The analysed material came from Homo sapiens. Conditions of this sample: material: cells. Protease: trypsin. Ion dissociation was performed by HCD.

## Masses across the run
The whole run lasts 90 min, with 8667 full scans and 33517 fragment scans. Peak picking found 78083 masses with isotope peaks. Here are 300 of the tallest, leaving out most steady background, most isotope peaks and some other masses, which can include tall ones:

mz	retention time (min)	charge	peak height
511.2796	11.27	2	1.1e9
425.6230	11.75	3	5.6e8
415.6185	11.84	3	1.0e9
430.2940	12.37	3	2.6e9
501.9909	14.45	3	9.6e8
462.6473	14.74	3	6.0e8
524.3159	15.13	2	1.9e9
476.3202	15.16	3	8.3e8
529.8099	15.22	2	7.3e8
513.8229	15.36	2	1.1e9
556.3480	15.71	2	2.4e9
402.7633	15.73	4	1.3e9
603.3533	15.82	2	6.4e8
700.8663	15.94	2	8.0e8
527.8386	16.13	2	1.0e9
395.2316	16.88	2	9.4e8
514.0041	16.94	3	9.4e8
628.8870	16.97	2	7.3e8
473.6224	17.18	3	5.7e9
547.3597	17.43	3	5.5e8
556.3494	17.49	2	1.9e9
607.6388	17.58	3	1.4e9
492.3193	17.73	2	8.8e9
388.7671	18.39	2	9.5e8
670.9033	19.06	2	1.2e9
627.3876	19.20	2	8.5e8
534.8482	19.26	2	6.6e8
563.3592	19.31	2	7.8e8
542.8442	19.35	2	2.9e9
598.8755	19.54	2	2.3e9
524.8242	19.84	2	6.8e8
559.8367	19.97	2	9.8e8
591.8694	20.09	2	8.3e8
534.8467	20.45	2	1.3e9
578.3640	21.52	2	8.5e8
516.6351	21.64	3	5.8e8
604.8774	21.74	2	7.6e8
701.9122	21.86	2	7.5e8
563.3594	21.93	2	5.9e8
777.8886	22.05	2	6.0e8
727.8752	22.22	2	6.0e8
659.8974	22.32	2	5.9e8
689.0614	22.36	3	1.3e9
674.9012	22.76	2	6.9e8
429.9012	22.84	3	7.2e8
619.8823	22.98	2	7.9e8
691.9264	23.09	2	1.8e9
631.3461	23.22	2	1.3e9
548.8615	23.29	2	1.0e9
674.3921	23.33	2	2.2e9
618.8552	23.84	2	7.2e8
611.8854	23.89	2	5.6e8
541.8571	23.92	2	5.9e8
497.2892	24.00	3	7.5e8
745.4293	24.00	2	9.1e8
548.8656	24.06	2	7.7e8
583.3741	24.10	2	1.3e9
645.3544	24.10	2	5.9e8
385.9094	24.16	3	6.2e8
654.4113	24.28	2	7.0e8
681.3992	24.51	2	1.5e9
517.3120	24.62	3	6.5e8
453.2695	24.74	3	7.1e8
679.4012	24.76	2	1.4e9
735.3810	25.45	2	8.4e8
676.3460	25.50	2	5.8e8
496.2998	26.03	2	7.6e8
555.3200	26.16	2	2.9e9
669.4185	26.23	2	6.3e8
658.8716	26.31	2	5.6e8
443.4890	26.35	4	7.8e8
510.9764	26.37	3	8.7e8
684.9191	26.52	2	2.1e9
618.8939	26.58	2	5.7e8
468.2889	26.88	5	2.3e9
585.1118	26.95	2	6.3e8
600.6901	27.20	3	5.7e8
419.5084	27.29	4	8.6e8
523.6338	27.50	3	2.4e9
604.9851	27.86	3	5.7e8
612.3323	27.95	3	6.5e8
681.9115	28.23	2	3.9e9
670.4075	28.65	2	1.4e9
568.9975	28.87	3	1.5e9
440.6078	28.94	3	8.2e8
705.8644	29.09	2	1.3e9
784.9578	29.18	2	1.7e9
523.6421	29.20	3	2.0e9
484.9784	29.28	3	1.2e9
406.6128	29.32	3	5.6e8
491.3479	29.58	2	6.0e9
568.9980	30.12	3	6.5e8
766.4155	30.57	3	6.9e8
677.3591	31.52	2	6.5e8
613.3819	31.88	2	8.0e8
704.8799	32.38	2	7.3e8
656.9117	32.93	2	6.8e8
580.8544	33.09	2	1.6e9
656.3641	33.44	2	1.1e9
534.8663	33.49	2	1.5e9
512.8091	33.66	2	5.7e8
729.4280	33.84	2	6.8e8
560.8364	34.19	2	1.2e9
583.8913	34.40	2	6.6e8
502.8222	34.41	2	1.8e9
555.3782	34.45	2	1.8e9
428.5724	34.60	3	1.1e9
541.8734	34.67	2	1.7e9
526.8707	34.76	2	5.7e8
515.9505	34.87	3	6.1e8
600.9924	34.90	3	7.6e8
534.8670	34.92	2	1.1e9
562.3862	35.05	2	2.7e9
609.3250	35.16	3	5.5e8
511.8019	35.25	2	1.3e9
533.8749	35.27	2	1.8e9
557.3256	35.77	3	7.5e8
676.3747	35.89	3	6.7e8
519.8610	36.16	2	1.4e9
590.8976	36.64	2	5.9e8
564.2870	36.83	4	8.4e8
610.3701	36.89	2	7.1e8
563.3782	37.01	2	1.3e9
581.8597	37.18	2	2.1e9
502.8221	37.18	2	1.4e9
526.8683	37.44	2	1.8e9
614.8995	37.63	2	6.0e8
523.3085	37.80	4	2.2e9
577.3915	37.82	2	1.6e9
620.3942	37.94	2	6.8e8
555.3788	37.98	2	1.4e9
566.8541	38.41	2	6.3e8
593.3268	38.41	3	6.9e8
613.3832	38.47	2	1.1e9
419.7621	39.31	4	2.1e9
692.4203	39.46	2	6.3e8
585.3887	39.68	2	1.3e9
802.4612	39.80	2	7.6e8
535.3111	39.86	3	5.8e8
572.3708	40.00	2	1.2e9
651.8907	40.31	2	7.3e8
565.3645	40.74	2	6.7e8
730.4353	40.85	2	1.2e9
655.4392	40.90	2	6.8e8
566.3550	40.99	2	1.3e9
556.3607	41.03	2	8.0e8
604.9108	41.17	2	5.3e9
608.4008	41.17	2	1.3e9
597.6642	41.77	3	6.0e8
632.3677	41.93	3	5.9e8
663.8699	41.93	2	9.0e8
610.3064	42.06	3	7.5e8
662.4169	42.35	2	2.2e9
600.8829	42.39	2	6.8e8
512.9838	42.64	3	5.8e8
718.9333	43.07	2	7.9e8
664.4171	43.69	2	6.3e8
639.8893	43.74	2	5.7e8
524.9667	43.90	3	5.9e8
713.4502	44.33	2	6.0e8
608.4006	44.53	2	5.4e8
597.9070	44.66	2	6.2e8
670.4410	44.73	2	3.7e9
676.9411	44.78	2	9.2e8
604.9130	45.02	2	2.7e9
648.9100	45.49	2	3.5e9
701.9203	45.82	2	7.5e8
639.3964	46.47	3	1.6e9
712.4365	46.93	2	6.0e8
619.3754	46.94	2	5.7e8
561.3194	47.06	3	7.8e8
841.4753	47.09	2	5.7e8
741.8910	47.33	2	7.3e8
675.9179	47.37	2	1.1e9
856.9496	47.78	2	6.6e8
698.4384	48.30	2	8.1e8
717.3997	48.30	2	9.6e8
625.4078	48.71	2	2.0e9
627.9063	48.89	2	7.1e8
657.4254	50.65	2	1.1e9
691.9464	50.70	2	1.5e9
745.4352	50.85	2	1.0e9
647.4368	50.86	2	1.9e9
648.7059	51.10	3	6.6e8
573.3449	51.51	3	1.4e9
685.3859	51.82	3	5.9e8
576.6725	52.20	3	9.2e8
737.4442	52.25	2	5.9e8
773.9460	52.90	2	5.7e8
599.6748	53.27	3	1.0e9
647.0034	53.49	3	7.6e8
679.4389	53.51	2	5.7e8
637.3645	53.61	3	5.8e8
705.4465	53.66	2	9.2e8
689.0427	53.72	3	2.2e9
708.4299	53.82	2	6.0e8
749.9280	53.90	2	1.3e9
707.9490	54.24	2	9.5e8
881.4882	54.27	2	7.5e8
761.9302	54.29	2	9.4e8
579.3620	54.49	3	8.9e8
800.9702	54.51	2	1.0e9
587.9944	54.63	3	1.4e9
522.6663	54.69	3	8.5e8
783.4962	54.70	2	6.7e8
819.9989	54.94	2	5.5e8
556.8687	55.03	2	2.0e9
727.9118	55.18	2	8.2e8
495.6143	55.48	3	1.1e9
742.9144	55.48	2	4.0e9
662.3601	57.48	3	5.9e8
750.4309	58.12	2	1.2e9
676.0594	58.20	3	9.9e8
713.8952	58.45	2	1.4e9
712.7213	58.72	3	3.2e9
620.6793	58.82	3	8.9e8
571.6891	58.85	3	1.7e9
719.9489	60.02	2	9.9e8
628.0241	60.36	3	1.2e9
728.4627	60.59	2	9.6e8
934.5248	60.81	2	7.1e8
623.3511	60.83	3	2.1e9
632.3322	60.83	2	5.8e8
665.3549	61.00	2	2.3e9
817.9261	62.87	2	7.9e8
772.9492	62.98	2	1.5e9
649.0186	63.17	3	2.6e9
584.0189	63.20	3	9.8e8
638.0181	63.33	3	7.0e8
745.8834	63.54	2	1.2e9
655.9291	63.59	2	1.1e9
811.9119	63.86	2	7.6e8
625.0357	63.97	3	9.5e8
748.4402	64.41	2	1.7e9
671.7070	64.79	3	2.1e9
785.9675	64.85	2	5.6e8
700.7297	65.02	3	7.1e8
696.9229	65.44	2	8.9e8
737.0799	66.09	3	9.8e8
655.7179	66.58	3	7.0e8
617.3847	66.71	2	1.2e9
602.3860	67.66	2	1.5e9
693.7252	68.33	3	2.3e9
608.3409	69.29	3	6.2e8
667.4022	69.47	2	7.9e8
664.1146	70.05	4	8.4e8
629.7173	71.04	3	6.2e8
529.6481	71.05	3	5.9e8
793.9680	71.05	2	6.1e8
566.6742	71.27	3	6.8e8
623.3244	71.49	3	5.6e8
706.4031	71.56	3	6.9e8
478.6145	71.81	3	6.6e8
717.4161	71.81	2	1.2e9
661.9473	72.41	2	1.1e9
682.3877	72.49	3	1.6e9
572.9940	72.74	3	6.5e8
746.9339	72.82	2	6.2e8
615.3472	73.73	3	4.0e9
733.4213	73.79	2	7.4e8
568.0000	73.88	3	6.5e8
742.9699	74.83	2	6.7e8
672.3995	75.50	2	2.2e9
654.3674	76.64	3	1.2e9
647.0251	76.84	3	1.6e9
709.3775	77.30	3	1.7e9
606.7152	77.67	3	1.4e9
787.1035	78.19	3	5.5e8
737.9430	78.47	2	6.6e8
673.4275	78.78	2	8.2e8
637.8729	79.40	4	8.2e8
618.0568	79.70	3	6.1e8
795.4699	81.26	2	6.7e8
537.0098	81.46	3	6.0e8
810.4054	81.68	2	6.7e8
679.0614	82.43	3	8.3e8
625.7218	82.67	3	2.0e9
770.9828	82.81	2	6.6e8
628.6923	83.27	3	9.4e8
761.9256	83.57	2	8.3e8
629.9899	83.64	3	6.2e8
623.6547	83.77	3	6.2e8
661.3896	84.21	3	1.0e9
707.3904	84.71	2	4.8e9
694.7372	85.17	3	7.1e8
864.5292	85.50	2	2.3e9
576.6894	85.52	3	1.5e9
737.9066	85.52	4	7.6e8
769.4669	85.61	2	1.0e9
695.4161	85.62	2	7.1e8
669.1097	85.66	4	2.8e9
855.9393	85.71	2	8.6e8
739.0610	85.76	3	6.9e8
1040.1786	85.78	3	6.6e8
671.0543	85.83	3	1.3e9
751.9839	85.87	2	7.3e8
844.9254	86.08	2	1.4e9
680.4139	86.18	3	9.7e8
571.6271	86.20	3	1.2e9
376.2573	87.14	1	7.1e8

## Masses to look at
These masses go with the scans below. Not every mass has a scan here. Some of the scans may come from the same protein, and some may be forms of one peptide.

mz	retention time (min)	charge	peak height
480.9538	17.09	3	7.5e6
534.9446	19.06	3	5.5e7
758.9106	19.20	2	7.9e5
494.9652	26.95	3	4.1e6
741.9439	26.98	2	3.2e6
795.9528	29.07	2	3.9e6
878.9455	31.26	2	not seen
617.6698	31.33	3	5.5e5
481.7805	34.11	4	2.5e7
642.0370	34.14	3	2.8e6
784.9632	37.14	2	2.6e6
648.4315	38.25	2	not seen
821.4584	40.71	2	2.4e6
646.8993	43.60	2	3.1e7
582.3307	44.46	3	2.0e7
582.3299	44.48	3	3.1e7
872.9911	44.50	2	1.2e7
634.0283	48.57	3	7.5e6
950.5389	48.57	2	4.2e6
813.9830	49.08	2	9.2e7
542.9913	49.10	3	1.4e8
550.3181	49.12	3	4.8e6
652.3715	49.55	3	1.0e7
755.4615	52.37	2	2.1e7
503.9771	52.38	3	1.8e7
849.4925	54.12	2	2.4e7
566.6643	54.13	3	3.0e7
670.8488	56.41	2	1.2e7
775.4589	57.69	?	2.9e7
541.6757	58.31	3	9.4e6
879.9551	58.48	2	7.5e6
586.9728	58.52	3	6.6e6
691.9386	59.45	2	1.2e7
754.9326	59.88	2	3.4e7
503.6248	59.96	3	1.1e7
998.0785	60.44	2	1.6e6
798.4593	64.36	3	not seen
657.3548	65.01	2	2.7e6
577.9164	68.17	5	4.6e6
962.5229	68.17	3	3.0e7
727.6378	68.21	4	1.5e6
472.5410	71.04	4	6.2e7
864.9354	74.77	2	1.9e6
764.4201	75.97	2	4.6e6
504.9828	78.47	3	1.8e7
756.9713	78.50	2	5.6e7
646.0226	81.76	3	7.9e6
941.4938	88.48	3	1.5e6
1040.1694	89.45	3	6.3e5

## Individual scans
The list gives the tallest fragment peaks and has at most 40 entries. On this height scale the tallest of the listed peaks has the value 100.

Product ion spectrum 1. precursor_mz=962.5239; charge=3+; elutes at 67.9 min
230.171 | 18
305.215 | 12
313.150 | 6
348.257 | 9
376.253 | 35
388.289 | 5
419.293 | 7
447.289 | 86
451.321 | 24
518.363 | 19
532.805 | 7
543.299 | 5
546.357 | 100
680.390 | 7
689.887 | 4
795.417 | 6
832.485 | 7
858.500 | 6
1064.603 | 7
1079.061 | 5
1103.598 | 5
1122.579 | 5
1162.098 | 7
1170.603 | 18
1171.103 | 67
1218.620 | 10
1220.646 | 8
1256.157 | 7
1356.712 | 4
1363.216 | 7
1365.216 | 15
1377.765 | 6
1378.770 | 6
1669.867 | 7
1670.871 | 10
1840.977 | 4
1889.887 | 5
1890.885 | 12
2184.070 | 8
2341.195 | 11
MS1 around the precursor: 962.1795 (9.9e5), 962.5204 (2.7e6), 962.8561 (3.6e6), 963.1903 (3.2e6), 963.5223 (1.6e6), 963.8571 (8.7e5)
Ions assigned: y1 = 451.321; y3 = 680.390; y4 = 795.417; y6 = 1064.603; y6^2+ = 532.805; y9 = 1377.765; y11 = 1669.867; y19^2+ = 1170.603; b1 = 376.253; b2 = 447.289; b3 = 546.357; b7 = 858.500; b10 = 1103.598; y19-NH3^2+ = 1162.098; a1 = 348.257; a2 = 419.293; a3 = 518.363; int. PSGA = 313.150; tag ion = 305.215; y9 isotope = 1378.770; y11 isotope = 1670.871
Candidate: [+304.2071]-AAVPSGASTGIYEALELRDNDK[+304.2071] - very high, 99%
Protein: Alpha-enolase (ENO1, P06733)

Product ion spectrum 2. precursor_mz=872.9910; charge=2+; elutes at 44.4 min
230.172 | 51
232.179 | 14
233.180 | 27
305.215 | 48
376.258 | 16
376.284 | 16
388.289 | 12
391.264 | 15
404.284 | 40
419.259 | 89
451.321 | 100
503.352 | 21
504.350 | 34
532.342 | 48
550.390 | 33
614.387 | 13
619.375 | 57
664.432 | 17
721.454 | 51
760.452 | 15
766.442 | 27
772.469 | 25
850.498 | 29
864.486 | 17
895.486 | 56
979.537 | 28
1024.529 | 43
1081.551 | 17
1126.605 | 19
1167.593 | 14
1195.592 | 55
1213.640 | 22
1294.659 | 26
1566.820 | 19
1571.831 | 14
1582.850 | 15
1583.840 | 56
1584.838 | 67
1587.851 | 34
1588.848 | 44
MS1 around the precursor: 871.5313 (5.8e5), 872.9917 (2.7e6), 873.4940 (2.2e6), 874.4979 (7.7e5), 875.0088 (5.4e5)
Ions assigned: y1 = 451.321; y2 = 550.390; y3 = 664.432; y4 = 721.454; y5 = 850.498; y6 = 979.537; y7 = 1126.605; y8 = 1213.640; b1 = 419.259; b2 = 532.342; b3 = 619.375; b4 = 766.442; b5 = 895.486; b6 = 1024.529; b7 = 1081.551; b8 = 1195.592; b9 = 1294.659; a1 = 391.264; a2 = 504.350; a8 = 1167.593; prec-NH3^2+ = 864.486; tag ion = 305.215
Candidate: [+304.2071]-NLSFEEGNVK[+304.2071] - very high, 99%
Protein: AT-rich interactive domain-containing protein 2 (ARID2, Q68CP9)

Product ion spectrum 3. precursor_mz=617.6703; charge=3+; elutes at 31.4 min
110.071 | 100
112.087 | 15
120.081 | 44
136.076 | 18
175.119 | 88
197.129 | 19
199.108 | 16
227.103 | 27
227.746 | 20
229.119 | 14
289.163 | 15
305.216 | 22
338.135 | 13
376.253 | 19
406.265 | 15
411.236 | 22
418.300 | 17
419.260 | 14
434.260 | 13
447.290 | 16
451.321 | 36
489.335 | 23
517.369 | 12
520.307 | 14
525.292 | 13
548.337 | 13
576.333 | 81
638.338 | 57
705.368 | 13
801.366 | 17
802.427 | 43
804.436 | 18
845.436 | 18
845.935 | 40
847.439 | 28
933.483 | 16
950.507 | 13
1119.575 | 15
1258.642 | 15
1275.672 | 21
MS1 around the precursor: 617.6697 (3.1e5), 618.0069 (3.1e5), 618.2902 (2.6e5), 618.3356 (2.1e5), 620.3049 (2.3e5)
Ions assigned: y1 = 175.119; y6^2+ = 411.236; y7 = 950.507; y8^2+ = 525.292; y10 = 1275.672; y10^2+ = 638.338; b1 = 376.253; b2 = 447.290; b3 = 576.333; b5 = 802.427; b9 = 1258.642; y5-NH3 = 705.368; y6-NH3 = 804.436; y7-NH3 = 933.483; a3 = 548.337; int. EP-CO = 199.108; int. EP = 227.103; int. EV = 229.119; immonium R-NH3 = 112.087; immonium Y = 136.076; tag ion = 305.216
Candidate: [+304.2071]-AAEPEVEVEVYRR - very high, 99%
Protein: Uncharacterized protein KIAA0930 (KIAA0930, Q6ICG6)

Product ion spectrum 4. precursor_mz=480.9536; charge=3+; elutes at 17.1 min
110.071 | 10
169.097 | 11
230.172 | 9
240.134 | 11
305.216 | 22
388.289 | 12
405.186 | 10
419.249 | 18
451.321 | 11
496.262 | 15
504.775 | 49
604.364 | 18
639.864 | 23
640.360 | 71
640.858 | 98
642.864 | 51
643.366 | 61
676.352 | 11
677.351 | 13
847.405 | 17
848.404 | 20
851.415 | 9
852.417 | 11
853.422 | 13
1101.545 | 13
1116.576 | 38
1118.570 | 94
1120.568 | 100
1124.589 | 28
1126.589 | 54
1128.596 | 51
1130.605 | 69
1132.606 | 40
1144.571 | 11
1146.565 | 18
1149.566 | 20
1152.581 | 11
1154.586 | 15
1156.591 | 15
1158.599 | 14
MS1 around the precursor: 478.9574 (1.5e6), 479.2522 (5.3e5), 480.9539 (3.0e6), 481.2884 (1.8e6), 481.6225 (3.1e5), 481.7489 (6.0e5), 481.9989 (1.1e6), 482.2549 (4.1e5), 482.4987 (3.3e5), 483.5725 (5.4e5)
Ions assigned: none
Candidate: unidentified

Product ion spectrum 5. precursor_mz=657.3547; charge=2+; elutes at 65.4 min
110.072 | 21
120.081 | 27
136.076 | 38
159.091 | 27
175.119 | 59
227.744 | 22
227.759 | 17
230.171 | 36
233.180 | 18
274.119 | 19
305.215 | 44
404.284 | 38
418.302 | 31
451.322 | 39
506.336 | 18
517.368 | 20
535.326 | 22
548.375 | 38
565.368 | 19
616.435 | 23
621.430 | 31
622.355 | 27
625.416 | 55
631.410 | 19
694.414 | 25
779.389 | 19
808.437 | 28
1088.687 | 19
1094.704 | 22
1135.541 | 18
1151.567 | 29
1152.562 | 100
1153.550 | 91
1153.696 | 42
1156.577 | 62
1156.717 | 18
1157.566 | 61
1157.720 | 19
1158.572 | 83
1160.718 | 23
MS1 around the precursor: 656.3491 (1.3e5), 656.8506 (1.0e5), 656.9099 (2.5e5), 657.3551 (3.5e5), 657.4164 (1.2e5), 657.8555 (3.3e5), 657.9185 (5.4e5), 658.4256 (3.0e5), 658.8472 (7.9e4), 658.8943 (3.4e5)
Ions assigned: y1 = 175.119; y6 = 779.389; b2 = 535.326; b3 = 622.355; b4 = 808.437; immonium W = 159.091; tag ion = 305.215
Candidate: [+304.2071]-MVSWMISR - high, 90%
Protein: Receptor expression-enhancing protein 3 (REEP3, Q6NUK4)

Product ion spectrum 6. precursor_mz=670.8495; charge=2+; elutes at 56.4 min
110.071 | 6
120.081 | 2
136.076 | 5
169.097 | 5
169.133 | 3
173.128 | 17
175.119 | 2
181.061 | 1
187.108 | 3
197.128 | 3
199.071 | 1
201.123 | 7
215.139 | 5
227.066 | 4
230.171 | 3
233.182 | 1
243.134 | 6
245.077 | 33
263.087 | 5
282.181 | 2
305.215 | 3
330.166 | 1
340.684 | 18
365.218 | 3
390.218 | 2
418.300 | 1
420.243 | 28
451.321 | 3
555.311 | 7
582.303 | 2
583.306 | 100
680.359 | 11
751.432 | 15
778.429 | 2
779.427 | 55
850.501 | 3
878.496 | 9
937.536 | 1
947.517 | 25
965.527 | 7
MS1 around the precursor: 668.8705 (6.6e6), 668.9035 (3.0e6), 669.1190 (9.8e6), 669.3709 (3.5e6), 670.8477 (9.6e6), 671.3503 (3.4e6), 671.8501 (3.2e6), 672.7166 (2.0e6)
Ions assigned: y2 = 263.087; b1 = 420.243; b2 = 583.306; b3 = 680.359; b4 = 779.427; b5 = 878.496; b6 = 965.527; y2-H2O = 245.077; b6-H2O = 947.517; a2 = 555.311; a4 = 751.432; a5 = 850.501; a6 = 937.536; int. VS-H2O = 169.097; int. PV-CO = 169.133; int. SI-CO = 173.128; int. VS = 187.108; int. PV = 197.128; int. SI = 201.123; int. IE-CO = 215.139; int. IE = 243.134; int. SIE = 330.166; immonium Y = 136.076; tag ion = 305.215
Candidate: [+304.2071]-DYPVVSIED - very high, 99%
Protein: Alpha-enolase (ENO1, P06733) (or a close relative)

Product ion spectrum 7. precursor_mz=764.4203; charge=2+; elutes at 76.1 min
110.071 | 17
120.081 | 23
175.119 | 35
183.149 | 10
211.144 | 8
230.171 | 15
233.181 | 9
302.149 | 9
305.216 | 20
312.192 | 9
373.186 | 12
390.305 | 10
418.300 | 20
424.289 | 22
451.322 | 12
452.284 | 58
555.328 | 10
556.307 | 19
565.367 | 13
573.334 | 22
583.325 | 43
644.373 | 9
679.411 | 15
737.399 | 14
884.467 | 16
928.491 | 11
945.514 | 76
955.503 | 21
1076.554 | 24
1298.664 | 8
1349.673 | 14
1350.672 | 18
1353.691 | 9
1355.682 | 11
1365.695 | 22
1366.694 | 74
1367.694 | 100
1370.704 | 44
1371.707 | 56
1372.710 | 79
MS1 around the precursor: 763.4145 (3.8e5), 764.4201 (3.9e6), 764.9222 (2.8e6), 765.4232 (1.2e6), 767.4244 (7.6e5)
Ions assigned: none
Candidate: no peptide assigned

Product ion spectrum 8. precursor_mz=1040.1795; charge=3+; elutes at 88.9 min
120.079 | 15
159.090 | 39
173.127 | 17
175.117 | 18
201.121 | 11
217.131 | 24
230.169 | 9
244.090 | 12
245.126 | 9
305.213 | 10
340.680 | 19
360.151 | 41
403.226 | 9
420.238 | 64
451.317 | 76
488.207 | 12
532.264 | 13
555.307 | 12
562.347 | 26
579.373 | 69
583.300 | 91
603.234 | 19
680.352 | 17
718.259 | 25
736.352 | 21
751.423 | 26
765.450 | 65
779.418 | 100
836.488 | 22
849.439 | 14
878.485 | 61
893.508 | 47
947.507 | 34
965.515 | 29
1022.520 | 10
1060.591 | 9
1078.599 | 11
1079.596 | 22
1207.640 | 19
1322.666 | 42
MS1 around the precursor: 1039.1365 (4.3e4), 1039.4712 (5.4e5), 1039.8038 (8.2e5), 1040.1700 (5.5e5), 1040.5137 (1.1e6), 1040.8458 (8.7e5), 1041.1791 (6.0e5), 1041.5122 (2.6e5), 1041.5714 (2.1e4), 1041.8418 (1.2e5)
Relative to scan 6, this peptide measures about 1777.83 Da heavier. Shared peaks include that scan's b1, b2, b3, b4, b5 and b6.
Ions assigned: y1 = 451.317; y2 = 579.373; y3 = 765.450; y4 = 836.488; y5 = 893.508; y6 = 1079.596; b1 = 420.238; b2 = 583.300; b3 = 680.352; b4 = 779.418; b5 = 878.485; b6 = 965.515; b7 = 1078.599; b8 = 1207.640; b9 = 1322.666; y2-NH3 = 562.347; b6-H2O = 947.507; b7-H2O = 1060.591; a2 = 555.307; a4 = 751.423; int. SI-CO = 173.127; int. SI = 201.121; int. PF-CO = 217.131; int. DQ = 244.090; int. PF = 245.126; int. DPF = 360.151; int. PFDQ = 488.207; int. PFDQD = 603.234; int. PFDQDD = 718.259; immonium F = 120.079; immonium W = 159.090; tag ion = 305.213
Candidate: [+304.2071]-DYPVVSIEDPFDQDDWGAWQK[+304.2071] - very high, 99%
Protein: Alpha-enolase (ENO1, P06733)

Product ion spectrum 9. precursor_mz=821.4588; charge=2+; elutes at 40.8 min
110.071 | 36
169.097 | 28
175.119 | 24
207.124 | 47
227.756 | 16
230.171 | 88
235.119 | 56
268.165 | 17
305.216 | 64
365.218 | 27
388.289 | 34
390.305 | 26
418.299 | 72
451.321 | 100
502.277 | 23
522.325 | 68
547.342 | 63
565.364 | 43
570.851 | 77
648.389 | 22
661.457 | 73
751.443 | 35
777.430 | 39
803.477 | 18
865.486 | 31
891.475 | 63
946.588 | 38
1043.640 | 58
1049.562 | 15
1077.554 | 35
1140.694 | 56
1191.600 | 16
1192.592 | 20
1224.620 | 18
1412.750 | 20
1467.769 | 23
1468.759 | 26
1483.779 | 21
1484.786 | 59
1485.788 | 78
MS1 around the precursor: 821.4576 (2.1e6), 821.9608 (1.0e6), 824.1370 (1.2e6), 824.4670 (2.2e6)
Ions assigned: y1 = 451.321; y2 = 565.364; y3 = 751.443; y4 = 865.486; y7 = 1224.620; b1 = 418.299; b2 = 547.342; b3 = 648.389; b4 = 777.430; b5 = 891.475; b6 = 1077.554; b7 = 1191.600; a1 = 390.305; a6 = 1049.562; tag ion = 305.216
Candidate: [+304.2071]-LETENWNK[+304.2071] - very high, 99%
Protein: Serine/threonine-protein kinase WNK3 (WNK3, Q9BYP7)

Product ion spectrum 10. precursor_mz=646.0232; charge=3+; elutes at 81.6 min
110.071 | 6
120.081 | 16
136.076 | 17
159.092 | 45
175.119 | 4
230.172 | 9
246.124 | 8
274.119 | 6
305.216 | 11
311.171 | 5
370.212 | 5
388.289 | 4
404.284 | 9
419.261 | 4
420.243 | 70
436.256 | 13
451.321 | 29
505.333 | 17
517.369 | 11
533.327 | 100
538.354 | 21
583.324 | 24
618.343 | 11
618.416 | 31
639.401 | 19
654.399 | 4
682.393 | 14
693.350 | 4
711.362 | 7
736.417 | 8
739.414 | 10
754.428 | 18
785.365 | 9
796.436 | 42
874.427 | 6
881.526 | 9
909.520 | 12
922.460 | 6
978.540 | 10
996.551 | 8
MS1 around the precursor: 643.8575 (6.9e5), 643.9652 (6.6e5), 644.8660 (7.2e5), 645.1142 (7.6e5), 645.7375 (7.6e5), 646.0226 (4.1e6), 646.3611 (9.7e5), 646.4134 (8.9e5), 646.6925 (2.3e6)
Ions assigned: y1 = 451.321; y2 = 538.354; y3 = 639.401; y4 = 754.428; b1 = 436.256; b2 = 583.324; b3 = 682.393; b4 = 739.414; b5 = 796.436; b6 = 909.520; b7 = 996.551; y4-H2O = 736.417; b7-H2O = 978.540; a3 = 654.399; a6 = 881.526; int. SW-CO = 246.124; int. SW = 274.119; immonium F = 120.081; immonium W = 159.092; tag ion = 305.216
Candidate: [+304.2071]-MFVGGLSWDTSK[+304.2071] - very high, 99%
Protein: Heterogeneous nuclear ribonucleoprotein A/B (HNRNPAB, Q99729)

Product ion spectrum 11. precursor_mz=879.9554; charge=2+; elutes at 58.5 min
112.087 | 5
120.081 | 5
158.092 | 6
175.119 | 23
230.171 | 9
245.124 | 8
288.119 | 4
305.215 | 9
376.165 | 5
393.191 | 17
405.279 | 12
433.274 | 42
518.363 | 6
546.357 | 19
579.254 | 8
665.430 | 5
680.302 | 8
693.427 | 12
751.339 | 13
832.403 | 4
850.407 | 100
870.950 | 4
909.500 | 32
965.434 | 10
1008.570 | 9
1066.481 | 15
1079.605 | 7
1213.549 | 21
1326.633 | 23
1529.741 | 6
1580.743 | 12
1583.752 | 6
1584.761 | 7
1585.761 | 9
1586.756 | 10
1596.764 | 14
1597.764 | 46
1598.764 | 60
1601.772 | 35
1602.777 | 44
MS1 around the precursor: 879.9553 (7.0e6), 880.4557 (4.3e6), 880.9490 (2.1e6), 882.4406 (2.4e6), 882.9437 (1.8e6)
Ions assigned: y1 = 175.119; y3 = 393.191; y5 = 579.254; y6 = 680.302; y7 = 751.339; y8 = 850.407; y9 = 965.434; y10 = 1066.481; y11 = 1213.549; y12 = 1326.633; b1 = 433.274; b2 = 546.357; b3 = 693.427; b5 = 909.500; b6 = 1008.570; b7 = 1079.605; y1-NH3 = 158.092; y2-NH3 = 245.124; y3-NH3 = 376.165; y8-H2O = 832.403; a1 = 405.279; a2 = 518.363; a3 = 665.430; prec-H2O^2+ = 870.950; int. TGE = 288.119; immonium R-NH3 = 112.087; immonium F = 120.081; tag ion = 305.215
Candidate: [+304.2071]-QLFTDVATGEMSR - very high, 99%
Protein: Tetratricopeptide repeat protein 27 (TTC27, Q6P3X3)

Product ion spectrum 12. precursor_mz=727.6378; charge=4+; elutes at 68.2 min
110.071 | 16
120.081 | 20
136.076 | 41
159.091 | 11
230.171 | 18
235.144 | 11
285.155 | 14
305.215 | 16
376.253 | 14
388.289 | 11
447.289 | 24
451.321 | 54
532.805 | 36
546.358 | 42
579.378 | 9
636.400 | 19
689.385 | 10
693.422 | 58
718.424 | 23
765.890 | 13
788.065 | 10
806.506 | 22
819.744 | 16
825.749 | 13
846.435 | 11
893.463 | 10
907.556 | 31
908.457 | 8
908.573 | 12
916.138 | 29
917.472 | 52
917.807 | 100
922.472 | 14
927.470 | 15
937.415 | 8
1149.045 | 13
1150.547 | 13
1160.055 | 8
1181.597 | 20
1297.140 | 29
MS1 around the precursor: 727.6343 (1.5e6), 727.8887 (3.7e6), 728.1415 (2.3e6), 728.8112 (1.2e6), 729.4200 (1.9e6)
Ions assigned: y1 = 451.321; y6^2+ = 532.805; y9^2+ = 689.385; y11^2+ = 846.435; y19^2+ = 1181.597; y19^3+ = 788.065; b1 = 376.253; b2 = 447.289; b3 = 546.358; y13-H2O^2+ = 922.472; immonium Y = 136.076; tag ion = 305.215
Candidate: [+304.2071]-AAVPSGASTGIYEALELRDNDK[+304.2071] with a sodium ion in place of a proton (+21.982 Da) (unlocalised) - low, 40%
Protein: Alpha-enolase (ENO1, P06733), if the peptide is right

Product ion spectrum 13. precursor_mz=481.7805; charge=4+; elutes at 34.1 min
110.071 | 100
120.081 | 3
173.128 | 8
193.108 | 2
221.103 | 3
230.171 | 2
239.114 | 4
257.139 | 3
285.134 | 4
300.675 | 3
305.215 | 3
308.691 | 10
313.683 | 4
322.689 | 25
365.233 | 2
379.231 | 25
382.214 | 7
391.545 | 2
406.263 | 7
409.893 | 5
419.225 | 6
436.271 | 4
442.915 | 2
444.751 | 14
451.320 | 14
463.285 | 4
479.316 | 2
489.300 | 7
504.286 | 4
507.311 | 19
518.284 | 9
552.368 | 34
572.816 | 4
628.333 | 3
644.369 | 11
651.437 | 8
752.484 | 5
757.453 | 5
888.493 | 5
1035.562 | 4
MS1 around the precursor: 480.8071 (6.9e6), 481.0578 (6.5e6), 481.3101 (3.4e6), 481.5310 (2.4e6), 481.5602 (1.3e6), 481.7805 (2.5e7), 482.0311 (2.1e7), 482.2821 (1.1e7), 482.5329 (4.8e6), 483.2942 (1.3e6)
Ions assigned: y1 = 451.320; y2 = 552.368; y3 = 651.437; y4 = 752.484; b1 = 406.263; b2 = 507.311; b3 = 644.369; b3^2+ = 322.689; b4 = 757.453; b4^2+ = 379.231; b5 = 888.493; b5^2+ = 444.751; b6 = 1035.562; b6^2+ = 518.284; b7^3+ = 391.545; y5-H2O^2+ = 436.271; b2-H2O = 489.300; b3-H2O^2+ = 313.683; b8-H2O^2+ = 628.333; a2 = 479.316; int. TH-H2O = 221.103; int. TH = 239.114; int. FH-CO = 257.139; int. FH = 285.134; immonium H = 110.071; immonium F = 120.081; tag ion = 305.215
Candidate: [+304.2071]-TTHLMFHTVTK[+304.2071] - very high, 99%
Protein: AT-rich interactive domain-containing protein 2 (ARID2, Q68CP9)

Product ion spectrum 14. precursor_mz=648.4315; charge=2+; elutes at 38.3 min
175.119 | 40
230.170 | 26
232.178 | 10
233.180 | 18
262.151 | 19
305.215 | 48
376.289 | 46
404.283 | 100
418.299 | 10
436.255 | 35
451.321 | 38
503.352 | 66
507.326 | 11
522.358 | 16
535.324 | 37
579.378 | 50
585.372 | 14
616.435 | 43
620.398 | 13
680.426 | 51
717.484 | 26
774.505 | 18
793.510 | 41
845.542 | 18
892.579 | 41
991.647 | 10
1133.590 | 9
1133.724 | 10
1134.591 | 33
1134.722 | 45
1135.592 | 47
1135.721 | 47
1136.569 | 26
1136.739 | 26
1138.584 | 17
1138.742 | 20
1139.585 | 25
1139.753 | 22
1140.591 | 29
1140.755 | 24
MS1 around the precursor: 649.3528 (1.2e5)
Ions assigned: y1 = 451.321; y2 = 522.358; y3 = 579.378; y4 = 680.426; y5 = 793.510; y6 = 892.579; b1 = 404.283; b2 = 503.352; b3 = 616.435; b4 = 717.484; b5 = 774.505; b6 = 845.542; a1 = 376.289; tag ion = 305.215
Candidate: [+304.2071]-VVLTGAK[+304.2071] - very high, 99%
Protein: TATA-box-binding protein (TBP, P20226) (or a close relative)

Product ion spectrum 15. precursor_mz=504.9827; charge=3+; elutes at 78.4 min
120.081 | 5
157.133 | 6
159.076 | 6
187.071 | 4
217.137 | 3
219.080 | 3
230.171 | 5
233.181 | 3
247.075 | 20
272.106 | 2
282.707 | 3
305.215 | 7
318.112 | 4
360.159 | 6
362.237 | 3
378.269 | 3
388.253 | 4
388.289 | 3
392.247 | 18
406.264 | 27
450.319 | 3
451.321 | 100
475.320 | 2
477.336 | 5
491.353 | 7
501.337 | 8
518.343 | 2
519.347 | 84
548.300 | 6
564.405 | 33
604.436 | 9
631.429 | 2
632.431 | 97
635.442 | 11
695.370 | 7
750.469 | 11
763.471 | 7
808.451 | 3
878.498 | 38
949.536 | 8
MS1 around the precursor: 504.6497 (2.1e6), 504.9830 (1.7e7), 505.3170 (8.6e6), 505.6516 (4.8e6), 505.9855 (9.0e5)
Ions assigned: y1 = 451.321; y2 = 564.405; y2^2+ = 282.707; y3 = 635.442; y4 = 750.469; b1 = 406.264; b2 = 519.347; b3 = 632.431; b4 = 763.471; b5 = 878.498; b6 = 949.536; b2-H2O = 501.337; a1 = 378.269; a2 = 491.353; a3 = 604.436; int. DA-CO = 159.076; int. DA = 187.071; int. MD-CO = 219.080; int. MD = 247.075; int. MDA = 318.112; int. LMD = 360.159; tag ion = 305.215
Candidate: [+304.2071]-TLLMDALK[+304.2071] - very high, 99%
Protein: RNA N(6)-adenosine-methyltransferase METTL16 (METTL16, Q86W50)

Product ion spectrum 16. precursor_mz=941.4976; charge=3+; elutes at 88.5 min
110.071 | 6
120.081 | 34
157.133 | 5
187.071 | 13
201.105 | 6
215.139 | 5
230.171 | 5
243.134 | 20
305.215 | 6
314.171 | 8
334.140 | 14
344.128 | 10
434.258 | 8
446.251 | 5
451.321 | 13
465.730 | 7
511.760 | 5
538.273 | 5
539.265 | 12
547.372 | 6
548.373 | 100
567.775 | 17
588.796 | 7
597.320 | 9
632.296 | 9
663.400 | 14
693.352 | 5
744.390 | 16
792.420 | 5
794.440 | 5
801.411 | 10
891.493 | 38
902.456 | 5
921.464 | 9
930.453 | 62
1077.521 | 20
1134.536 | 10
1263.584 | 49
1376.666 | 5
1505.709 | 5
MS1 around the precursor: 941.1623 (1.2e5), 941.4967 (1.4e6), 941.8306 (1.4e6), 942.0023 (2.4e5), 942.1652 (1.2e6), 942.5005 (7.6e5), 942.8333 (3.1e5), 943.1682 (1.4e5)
Ions assigned: y1 = 451.321; y2 = 548.373; y3 = 663.400; y4 = 794.440; y5 = 891.493; y5^2+ = 446.251; b1 = 434.258; b2 = 597.320; b3 = 744.390; b4 = 801.411; b5 = 930.453; b6 = 1077.521; b7 = 1134.536; b8 = 1263.584; b9 = 1376.666; b10 = 1505.709; a5 = 902.456; int. GE = 187.071; int. EI-CO = 215.139; int. EI = 243.134; int. IEA = 314.171; int. FGE = 334.140; int. PMD = 344.128; immonium F = 120.081; tag ion = 305.215
Candidate: [+304.2071]-EYFGEFGEIEAIELPMDPK[+304.2071] - high, 90%
Protein: Heterogeneous nuclear ribonucleoprotein A/B (HNRNPAB, Q99729)

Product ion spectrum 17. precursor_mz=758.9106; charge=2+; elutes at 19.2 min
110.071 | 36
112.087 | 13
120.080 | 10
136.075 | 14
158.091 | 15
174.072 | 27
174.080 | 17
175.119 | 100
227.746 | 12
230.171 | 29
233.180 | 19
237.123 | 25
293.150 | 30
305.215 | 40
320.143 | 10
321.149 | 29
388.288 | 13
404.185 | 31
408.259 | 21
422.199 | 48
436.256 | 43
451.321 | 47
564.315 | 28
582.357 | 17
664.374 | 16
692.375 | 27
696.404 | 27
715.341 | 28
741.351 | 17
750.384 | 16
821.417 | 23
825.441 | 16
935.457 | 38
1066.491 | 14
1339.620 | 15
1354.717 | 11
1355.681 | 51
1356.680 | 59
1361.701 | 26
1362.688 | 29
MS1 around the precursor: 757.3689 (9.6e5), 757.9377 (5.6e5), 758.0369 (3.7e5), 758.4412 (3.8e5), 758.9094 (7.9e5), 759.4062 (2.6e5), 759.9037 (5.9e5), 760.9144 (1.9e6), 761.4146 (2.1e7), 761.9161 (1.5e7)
Ions assigned: y1 = 451.321; y2 = 582.357; y3 = 696.404; y4 = 825.441; b1 = 436.256; b2 = 564.315; b3 = 692.375; b4 = 821.417; b5 = 935.457; b6 = 1066.491; a1 = 408.259; a3 = 664.374; tag ion = 305.215
Candidate: [+304.2071]-MQQENMK[+304.2071] - very high, 99%
Protein: rRNA 2'-O-methyltransferase fibrillarin (FBL, P22087)

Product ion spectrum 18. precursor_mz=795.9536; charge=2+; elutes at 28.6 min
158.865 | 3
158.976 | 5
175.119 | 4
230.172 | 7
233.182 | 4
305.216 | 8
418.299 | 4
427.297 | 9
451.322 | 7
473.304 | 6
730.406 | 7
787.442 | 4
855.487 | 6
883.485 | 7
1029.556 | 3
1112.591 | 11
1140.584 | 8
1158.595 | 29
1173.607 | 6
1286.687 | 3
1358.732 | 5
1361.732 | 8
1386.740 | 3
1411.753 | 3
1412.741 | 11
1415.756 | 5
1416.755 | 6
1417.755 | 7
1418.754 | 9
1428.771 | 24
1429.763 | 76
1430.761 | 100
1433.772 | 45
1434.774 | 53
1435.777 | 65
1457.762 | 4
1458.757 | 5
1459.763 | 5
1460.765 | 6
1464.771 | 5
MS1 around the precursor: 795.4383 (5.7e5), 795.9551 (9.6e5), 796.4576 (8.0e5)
Ions assigned: y1 = 451.322; y7 = 1173.607; b1 = 418.299; b5 = 883.485; b7 = 1140.584; a5 = 855.487; a7 = 1112.591; prec-NH3^2+ = 787.442; tag ion = 305.216
Candidate: [+304.2071]-LNVTEQEK[+304.2071] plus a sodium ion in place of a proton (+21.982 Da), site not determined - very low, 25%
Protein: Alpha-enolase (ENO1, P06733), if the peptide is right

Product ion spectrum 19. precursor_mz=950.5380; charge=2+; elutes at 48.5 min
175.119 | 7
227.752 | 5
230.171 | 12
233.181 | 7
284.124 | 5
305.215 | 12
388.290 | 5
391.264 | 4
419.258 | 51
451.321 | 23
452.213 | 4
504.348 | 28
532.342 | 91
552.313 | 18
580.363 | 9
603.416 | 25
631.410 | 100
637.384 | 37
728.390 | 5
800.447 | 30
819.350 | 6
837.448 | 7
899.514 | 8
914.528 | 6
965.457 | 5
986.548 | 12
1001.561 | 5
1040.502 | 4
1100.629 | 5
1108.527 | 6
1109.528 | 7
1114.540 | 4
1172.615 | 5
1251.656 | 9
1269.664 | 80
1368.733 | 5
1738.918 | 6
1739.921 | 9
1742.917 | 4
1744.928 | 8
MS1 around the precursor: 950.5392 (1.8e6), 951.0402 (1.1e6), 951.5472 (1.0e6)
Ions assigned: y1 = 451.321; y2 = 580.363; y3 = 637.384; y4 = 800.447; y5 = 899.514; y6 = 986.548; y8 = 1172.615; y9 = 1269.664; y10 = 1368.733; b1 = 419.258; b2 = 532.342; b3 = 631.410; b6 = 914.528; b7 = 1001.561; b8 = 1100.629; y9-H2O = 1251.656; a1 = 391.264; a2 = 504.348; a3 = 603.416; int. PGE = 284.124; tag ion = 305.215
Candidate: [+304.2071]-NLVPGESVYGEK[+304.2071] - very high, 99%
Protein: rRNA 2'-O-methyltransferase fibrillarin (FBL, P22087)

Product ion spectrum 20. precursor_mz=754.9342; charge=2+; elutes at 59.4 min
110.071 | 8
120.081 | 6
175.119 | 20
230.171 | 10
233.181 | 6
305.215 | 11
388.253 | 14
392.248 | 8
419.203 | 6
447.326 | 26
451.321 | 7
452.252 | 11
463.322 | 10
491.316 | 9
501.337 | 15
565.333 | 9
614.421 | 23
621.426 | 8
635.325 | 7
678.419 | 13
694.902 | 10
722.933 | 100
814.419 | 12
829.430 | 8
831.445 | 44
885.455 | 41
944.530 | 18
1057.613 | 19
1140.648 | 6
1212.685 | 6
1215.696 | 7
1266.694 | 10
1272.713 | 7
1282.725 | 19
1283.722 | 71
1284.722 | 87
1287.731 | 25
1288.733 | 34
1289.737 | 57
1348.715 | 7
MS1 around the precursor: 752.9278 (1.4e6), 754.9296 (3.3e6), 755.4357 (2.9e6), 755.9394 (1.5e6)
Ions assigned: y1 = 175.119; y6 = 635.325; y8 = 831.445; y9 = 944.530; y10 = 1057.613; b1 = 452.252; b2 = 565.333; b3 = 678.419; y3-NH3 = 419.203; y8-NH3 = 814.419; b2-CH4SO = 501.337; b3-CH4SO = 614.421; prec-CH4SO^2+ = 722.933; immonium F = 120.081; tag ion = 305.215
Candidate: [+304.2071]-M[+15.9949]ILPVGAANFR - very high, 99%
Protein: Alpha-enolase (ENO1, P06733)

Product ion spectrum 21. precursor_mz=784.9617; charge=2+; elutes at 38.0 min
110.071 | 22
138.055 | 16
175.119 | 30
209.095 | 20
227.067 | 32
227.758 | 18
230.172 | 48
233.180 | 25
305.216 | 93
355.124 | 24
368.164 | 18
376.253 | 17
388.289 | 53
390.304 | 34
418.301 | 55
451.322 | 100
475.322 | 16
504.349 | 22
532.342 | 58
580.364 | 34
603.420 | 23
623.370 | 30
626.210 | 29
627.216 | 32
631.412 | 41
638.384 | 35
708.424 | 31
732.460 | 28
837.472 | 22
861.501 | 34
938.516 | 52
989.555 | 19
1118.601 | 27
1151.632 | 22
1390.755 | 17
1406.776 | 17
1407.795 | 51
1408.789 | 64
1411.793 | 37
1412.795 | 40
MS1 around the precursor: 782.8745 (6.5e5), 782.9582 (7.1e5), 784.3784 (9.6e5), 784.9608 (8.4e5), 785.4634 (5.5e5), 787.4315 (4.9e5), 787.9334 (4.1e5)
Ions assigned: y1 = 451.322; y2 = 580.364; y3 = 708.424; y4 = 837.472; y5 = 938.516; y7 = 1151.632; b1 = 418.301; b2 = 532.342; b3 = 631.412; b4 = 732.460; b5 = 861.501; b6 = 989.555; b7 = 1118.601; a1 = 390.304; a2 = 504.349; a3 = 603.420; tag ion = 305.216
Candidate: [+304.2071]-LNVTEQEK[+304.2071] - very high, 99%
Protein: Alpha-enolase (ENO1, P06733)

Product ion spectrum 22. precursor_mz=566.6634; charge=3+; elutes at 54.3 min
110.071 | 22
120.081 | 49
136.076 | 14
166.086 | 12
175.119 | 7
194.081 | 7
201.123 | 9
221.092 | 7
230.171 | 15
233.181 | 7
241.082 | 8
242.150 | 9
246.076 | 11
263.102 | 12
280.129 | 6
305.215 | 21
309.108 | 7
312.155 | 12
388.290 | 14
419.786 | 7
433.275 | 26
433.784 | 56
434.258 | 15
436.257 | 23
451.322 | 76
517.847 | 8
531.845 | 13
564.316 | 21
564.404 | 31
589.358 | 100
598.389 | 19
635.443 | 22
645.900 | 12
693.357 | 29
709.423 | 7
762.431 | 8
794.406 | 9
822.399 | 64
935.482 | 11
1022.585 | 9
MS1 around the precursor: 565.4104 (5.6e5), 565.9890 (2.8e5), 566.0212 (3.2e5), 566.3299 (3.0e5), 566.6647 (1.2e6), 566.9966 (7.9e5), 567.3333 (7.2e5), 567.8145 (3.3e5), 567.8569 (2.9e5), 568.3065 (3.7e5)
Ions assigned: y1 = 451.322; y2 = 564.404; y3 = 635.443; b1 = 433.275; b2 = 564.316; b3 = 693.357; b4 = 822.399; b5 = 935.482; a4 = 794.406; tag ion = 305.215
Candidate: [+304.2071]-QMEELQALK[+304.2071] - very high, 99%
Protein: Small kinetochore-associated protein (KNSTRN, Q9Y448)

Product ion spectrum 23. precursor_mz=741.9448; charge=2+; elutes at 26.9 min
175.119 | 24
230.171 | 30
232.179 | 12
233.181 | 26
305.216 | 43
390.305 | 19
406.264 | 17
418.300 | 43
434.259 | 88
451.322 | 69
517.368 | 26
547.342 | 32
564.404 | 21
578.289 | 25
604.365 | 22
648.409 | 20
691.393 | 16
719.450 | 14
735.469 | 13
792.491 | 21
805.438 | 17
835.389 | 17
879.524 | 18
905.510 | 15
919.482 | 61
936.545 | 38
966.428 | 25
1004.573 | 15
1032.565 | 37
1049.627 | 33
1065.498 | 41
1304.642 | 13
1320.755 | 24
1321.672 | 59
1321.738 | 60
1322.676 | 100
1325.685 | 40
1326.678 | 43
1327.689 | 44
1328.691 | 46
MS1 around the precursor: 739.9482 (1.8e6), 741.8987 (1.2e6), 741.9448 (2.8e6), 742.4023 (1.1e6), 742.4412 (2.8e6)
Ions assigned: y1 = 451.322; y2 = 564.404; y4 = 735.469; y5 = 792.491; y6 = 879.524; y7 = 936.545; y8 = 1049.627; b1 = 434.259; b2 = 547.342; b3 = 604.365; b4 = 691.393; b6 = 805.438; b7 = 919.482; b8 = 1032.565; a1 = 406.264; a8 = 1004.573; tag ion = 305.216
Candidate: [+304.2071]-ELGSGGNIK[+304.2071] - very high, 99%
Protein: Protein TANC2 (TANC2, Q9HCD6)

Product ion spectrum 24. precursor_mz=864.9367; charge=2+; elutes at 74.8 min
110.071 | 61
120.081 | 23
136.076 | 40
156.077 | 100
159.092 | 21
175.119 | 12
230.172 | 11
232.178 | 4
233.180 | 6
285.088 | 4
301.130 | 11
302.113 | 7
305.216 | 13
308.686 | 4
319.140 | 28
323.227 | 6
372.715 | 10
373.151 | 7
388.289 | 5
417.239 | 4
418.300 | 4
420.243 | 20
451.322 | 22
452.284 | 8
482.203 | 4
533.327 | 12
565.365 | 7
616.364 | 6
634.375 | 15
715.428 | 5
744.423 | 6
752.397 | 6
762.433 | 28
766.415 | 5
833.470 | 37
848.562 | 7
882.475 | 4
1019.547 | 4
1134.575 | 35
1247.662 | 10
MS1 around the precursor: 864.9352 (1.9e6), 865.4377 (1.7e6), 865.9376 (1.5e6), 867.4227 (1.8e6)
Ions assigned: y1 = 156.077; y2 = 319.140; y3 = 482.203; b1 = 420.243; b2 = 533.327; b3 = 634.375; b4 = 762.433; b5 = 833.470; b6 = 1019.547; b7 = 1134.575; b8 = 1247.662; y2-H2O = 301.130; b3-H2O = 616.364; b4-H2O = 744.423; int. WD = 302.113; int. AWD = 373.151; immonium H = 110.071; immonium Y = 136.076; immonium W = 159.092; tag ion = 305.216
Candidate: [+304.2071]-DLTQAWDLYYH - very high, 99%
Protein: Serine/threonine-protein kinase mTOR (MTOR, P42345)

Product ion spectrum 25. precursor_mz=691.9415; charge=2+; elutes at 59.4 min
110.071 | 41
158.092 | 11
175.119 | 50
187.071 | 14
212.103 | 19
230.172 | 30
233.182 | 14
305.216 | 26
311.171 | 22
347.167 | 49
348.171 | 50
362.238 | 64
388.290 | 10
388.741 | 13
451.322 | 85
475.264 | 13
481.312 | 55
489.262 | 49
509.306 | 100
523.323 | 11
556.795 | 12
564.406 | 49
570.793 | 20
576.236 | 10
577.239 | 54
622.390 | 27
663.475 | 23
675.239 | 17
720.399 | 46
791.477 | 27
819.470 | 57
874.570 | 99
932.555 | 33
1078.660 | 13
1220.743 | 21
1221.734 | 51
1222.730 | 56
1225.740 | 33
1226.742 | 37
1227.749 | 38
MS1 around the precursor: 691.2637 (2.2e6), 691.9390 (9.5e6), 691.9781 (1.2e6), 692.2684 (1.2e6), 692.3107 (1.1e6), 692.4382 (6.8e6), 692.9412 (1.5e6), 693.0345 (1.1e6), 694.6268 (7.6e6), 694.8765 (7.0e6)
Ions assigned: y1 = 451.322; y2 = 564.406; y3 = 663.475; y5 = 874.570; b1 = 362.238; b2 = 509.306; b4 = 720.399; b5 = 819.470; b6 = 932.555; a2 = 481.312; a5 = 791.477; int. PN = 212.103; int. PNV = 311.171; tag ion = 305.216
Candidate: [+304.2071]-GFPNVLK[+304.2071] - high, 90%
Protein: Mpv17-like protein 2 (MPV17L2, Q567V2)

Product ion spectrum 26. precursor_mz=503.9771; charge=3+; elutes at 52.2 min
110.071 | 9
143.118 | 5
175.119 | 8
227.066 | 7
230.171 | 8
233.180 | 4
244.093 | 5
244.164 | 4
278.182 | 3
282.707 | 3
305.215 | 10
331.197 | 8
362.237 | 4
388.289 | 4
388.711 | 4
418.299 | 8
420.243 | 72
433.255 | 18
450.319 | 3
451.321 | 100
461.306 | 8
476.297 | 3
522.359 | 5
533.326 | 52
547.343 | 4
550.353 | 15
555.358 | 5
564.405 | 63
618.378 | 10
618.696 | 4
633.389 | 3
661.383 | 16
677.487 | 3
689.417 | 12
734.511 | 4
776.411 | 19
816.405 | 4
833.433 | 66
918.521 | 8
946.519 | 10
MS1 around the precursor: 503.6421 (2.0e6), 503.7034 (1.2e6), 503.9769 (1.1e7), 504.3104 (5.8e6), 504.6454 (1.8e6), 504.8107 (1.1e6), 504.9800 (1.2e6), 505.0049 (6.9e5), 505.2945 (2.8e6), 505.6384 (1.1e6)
Ions assigned: y1 = 451.321; y2 = 564.405; y2^2+ = 282.707; y3 = 677.487; y4 = 734.511; b1 = 420.243; b2 = 533.326; b3 = 661.383; b4 = 776.411; b5 = 833.433; b6 = 946.519; b5-NH3 = 816.405; a3 = 633.389; a6 = 918.521; int. QD = 244.093; tag ion = 305.215
Candidate: [+304.2071]-DIQDGLLK[+304.2071] - very high, 99%
Protein: Serine/threonine-protein kinase mTOR (MTOR, P42345)

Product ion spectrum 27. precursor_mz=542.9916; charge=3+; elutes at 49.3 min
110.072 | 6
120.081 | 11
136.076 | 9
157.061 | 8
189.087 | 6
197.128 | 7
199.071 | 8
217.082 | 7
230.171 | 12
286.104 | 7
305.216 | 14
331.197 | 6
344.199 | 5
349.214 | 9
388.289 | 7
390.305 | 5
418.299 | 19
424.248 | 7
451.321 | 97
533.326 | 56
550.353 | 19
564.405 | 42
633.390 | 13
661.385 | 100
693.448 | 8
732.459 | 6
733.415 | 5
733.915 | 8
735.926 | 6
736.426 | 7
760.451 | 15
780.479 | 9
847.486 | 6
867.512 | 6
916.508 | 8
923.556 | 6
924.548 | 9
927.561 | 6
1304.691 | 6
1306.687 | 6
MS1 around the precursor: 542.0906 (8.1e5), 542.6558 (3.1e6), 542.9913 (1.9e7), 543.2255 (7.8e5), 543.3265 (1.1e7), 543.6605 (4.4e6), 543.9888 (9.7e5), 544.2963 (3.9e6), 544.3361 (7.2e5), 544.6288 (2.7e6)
Ions assigned: y1 = 451.321; y2 = 564.405; y3 = 693.448; y4 = 780.479; y5 = 867.512; b1 = 418.299; b2 = 533.326; b3 = 661.385; b4 = 760.451; b5 = 847.486; b6-H2O = 916.508; a1 = 390.305; a3 = 633.390; a4 = 732.459; int. SE-CO = 189.087; int. SE-H2O = 199.071; int. SE = 217.082; tag ion = 305.216
Candidate: [+304.2071]-LDQVSSEIK[+304.2071] - very high, 99%
Protein: Very-long-chain 3-oxoacyl-CoA reductase (HSD17B12, Q53GQ0)

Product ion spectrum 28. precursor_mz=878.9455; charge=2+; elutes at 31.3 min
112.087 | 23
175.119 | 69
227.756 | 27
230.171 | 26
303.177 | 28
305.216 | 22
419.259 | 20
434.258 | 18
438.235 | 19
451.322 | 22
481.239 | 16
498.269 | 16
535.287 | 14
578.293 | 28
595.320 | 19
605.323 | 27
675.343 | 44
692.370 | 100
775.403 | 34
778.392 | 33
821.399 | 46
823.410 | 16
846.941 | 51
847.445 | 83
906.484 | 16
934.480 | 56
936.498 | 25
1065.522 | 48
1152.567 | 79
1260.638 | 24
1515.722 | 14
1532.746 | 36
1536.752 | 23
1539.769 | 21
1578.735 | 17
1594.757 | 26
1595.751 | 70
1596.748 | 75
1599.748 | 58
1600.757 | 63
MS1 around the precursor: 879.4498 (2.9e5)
Ions assigned: y1 = 175.119; y4 = 498.269; y5 = 595.320; y6 = 692.370; y7 = 823.410; y8 = 936.498; y10 = 1152.567; b1 = 419.259; b3 = 605.323; b5 = 821.399; b6 = 934.480; b7 = 1065.522; y4-NH3 = 481.239; y5-NH3 = 578.293; y6-NH3 = 675.343; a6 = 906.484; immonium R-NH3 = 112.087; tag ion = 305.216
Candidate: [+304.2071]-NADSELMPPPPER - very high, 99%
Protein: Telomerase Cajal body protein 1 (WRAP53, Q9BUR4)

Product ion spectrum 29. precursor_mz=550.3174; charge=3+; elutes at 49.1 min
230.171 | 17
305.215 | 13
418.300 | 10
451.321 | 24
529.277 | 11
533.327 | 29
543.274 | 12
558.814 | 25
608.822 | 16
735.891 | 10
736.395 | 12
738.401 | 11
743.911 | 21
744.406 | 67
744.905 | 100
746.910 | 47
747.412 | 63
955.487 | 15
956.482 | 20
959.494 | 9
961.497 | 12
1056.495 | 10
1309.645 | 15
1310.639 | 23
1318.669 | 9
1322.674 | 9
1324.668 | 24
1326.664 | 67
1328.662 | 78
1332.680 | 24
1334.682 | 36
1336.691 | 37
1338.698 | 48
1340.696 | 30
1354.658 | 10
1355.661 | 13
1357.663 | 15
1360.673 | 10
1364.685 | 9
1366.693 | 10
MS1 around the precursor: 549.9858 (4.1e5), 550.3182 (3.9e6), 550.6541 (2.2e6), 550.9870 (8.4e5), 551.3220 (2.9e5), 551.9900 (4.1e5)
Ions assigned: none
Candidate: unknown

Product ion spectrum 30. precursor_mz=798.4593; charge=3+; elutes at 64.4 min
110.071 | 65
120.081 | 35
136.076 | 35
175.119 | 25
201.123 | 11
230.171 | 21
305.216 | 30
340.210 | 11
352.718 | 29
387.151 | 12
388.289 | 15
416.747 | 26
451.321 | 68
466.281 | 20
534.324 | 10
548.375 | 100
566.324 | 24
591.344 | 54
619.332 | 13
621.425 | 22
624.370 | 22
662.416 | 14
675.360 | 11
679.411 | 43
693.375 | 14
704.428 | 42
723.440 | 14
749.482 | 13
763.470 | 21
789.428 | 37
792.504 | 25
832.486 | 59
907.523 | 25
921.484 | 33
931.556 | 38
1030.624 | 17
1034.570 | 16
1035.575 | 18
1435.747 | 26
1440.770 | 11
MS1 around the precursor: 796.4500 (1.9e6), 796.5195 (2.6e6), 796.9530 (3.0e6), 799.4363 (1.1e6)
Ions assigned: y1 = 451.321; y2 = 548.375; y3 = 662.416; y4 = 763.470; b3 = 534.324; b4 = 591.344; b5 = 704.428; b6 = 832.486; b7 = 931.556; b8 = 1030.624; int. VGDD = 387.151; tag ion = 305.216
Candidate: [+304.2071]-ASAGIQVVGDDLTVTNPK[+304.2071] - very high, 99%
Protein: Alpha-enolase (ENO1, P06733)

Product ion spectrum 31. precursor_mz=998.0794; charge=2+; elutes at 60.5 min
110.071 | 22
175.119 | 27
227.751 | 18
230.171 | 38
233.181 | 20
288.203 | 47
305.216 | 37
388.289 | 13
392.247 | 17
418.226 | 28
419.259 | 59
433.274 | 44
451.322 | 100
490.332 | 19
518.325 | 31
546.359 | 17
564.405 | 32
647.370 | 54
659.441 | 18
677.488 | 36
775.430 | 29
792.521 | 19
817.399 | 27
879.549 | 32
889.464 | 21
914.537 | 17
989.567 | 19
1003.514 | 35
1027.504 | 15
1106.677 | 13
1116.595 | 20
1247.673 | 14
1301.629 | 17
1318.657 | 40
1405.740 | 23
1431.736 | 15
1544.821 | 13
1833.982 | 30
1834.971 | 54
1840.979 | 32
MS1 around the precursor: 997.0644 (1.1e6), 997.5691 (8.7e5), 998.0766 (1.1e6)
Ions assigned: y1 = 451.322; y2 = 564.405; y3 = 677.488; y4 = 792.521; y5 = 879.549; y7 = 1106.677; b1 = 419.259; b2 = 518.325; b3 = 647.370; b4 = 775.430; b5 = 889.464; b6 = 1003.514; b7 = 1116.595; b9 = 1318.657; b10 = 1431.736; b11 = 1544.821; b9-NH3 = 1301.629; a2 = 490.332; prec-NH3^2+ = 989.567; tag ion = 305.216
Candidate: [+304.2071]-NVEQNNLSDLIK[+304.2071] - high, 90%
Protein: RNA N(6)-adenosine-methyltransferase METTL16 (METTL16, Q86W50)

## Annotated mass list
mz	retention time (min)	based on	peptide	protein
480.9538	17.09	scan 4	unknown	-
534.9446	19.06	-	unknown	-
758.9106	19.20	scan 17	[+304.2071]-MQQENMK[+304.2071]	FBL
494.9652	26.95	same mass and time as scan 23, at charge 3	[+304.2071]-ELGSGGNIK[+304.2071]	TANC2
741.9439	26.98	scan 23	[+304.2071]-ELGSGGNIK[+304.2071]	TANC2
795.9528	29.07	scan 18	[+304.2071]-LNVTEQEK[+304.2071], carrying a sodium ion in place of a proton (+21.982 Da) at an undetermined site (only a guess)	ENO1, if the peptide is right
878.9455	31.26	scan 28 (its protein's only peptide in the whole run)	[+304.2071]-NADSELMPPPPER	WRAP53 (rests on one peptide)
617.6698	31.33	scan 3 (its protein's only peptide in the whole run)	[+304.2071]-AAEPEVEVEVYRR	KIAA0930 (rests on one peptide)
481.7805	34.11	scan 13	[+304.2071]-TTHLMFHTVTK[+304.2071]	ARID2
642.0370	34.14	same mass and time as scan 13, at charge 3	[+304.2071]-TTHLMFHTVTK[+304.2071]	ARID2
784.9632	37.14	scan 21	[+304.2071]-LNVTEQEK[+304.2071]	ENO1
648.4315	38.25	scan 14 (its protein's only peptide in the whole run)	[+304.2071]-VVLTGAK[+304.2071]	TBP (or a close relative) (rests on one peptide)
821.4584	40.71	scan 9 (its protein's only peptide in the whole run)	[+304.2071]-LETENWNK[+304.2071]	WNK3 (rests on one peptide)
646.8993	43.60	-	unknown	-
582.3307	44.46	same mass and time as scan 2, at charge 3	[+304.2071]-NLSFEEGNVK[+304.2071]	ARID2
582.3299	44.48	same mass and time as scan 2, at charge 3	[+304.2071]-NLSFEEGNVK[+304.2071]	ARID2
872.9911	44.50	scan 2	[+304.2071]-NLSFEEGNVK[+304.2071]	ARID2
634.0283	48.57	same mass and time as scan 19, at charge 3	[+304.2071]-NLVPGESVYGEK[+304.2071]	FBL
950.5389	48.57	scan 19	[+304.2071]-NLVPGESVYGEK[+304.2071]	FBL
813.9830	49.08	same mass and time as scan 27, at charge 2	[+304.2071]-LDQVSSEIK[+304.2071]	HSD17B12
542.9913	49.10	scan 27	[+304.2071]-LDQVSSEIK[+304.2071]	HSD17B12
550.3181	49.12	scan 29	unknown	-
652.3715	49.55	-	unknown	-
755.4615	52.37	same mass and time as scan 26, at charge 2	[+304.2071]-DIQDGLLK[+304.2071]	MTOR
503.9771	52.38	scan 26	[+304.2071]-DIQDGLLK[+304.2071]	MTOR
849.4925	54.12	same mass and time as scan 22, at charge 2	[+304.2071]-QMEELQALK[+304.2071]	KNSTRN
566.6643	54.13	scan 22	[+304.2071]-QMEELQALK[+304.2071]	KNSTRN
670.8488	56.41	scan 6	[+304.2071]-DYPVVSIED	ENO1 (or a close relative)
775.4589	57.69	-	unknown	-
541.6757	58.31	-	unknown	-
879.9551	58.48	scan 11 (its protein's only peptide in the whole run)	[+304.2071]-QLFTDVATGEMSR	TTC27 (rests on one peptide)
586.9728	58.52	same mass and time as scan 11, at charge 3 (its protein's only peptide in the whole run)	[+304.2071]-QLFTDVATGEMSR	TTC27 (rests on one peptide)
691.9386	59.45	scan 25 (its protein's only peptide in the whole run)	[+304.2071]-GFPNVLK[+304.2071]	MPV17L2 (rests on one peptide)
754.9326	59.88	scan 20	[+304.2071]-M[+15.9949]ILPVGAANFR	ENO1
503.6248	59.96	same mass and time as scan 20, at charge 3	[+304.2071]-M[+15.9949]ILPVGAANFR	ENO1
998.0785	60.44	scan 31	[+304.2071]-NVEQNNLSDLIK[+304.2071]	METTL16
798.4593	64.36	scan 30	[+304.2071]-ASAGIQVVGDDLTVTNPK[+304.2071]	ENO1
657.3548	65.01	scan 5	[+304.2071]-MVSWMISR	REEP3
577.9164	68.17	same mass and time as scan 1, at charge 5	[+304.2071]-AAVPSGASTGIYEALELRDNDK[+304.2071]	ENO1
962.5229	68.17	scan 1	[+304.2071]-AAVPSGASTGIYEALELRDNDK[+304.2071]	ENO1
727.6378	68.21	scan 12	[+304.2071]-AAVPSGASTGIYEALELRDNDK[+304.2071] + a sodium ion in place of a proton (+21.982 Da) (site open) (only a guess)	ENO1, if the peptide is right
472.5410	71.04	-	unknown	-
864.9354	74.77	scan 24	[+304.2071]-DLTQAWDLYYH	MTOR
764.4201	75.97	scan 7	unknown	-
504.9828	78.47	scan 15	[+304.2071]-TLLMDALK[+304.2071]	METTL16
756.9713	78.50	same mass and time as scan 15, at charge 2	[+304.2071]-TLLMDALK[+304.2071]	METTL16
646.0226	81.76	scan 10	[+304.2071]-MFVGGLSWDTSK[+304.2071]	HNRNPAB
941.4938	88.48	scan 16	[+304.2071]-EYFGEFGEIEAIELPMDPK[+304.2071]	HNRNPAB
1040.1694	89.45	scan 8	[+304.2071]-DYPVVSIEDPFDQDDWGAWQK[+304.2071]	ENO1

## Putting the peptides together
- Scans 1, 6, 8, 20, 21 and 30: 6 peptides of Alpha-enolase (ENO1, P06733). These scans cover residues 33-54, 82-89, 169-179, 286-306 and 309-326 of its 434 residues. 1 of the peptides could also come from a close relative. Scans 12 and 18 may belong here too.
- Scans 2 and 13: 2 peptides of AT-rich interactive domain-containing protein 2 (ARID2, Q68CP9). These scans cover residues 295-304 and 351-361 of its 1835 residues.
- Scans 10 and 16: 2 peptides of Heterogeneous nuclear ribonucleoprotein A/B (HNRNPAB, Q99729). These scans cover residues 71-82 and 172-190 of its 332 residues.
- Scans 15 and 31: 2 peptides of RNA N(6)-adenosine-methyltransferase METTL16 (METTL16, Q86W50). These scans cover residues 145-156 and 164-171 of its 562 residues.
- Scans 17 and 19: 2 peptides of rRNA 2'-O-methyltransferase fibrillarin (FBL, P22087). These scans cover residues 110-121 and 286-292 of its 321 residues.
- Scans 24 and 26: 2 peptides of Serine/threonine-protein kinase mTOR (MTOR, P42345). These scans cover residues 534-541 and 2096-2106 of its 2549 residues.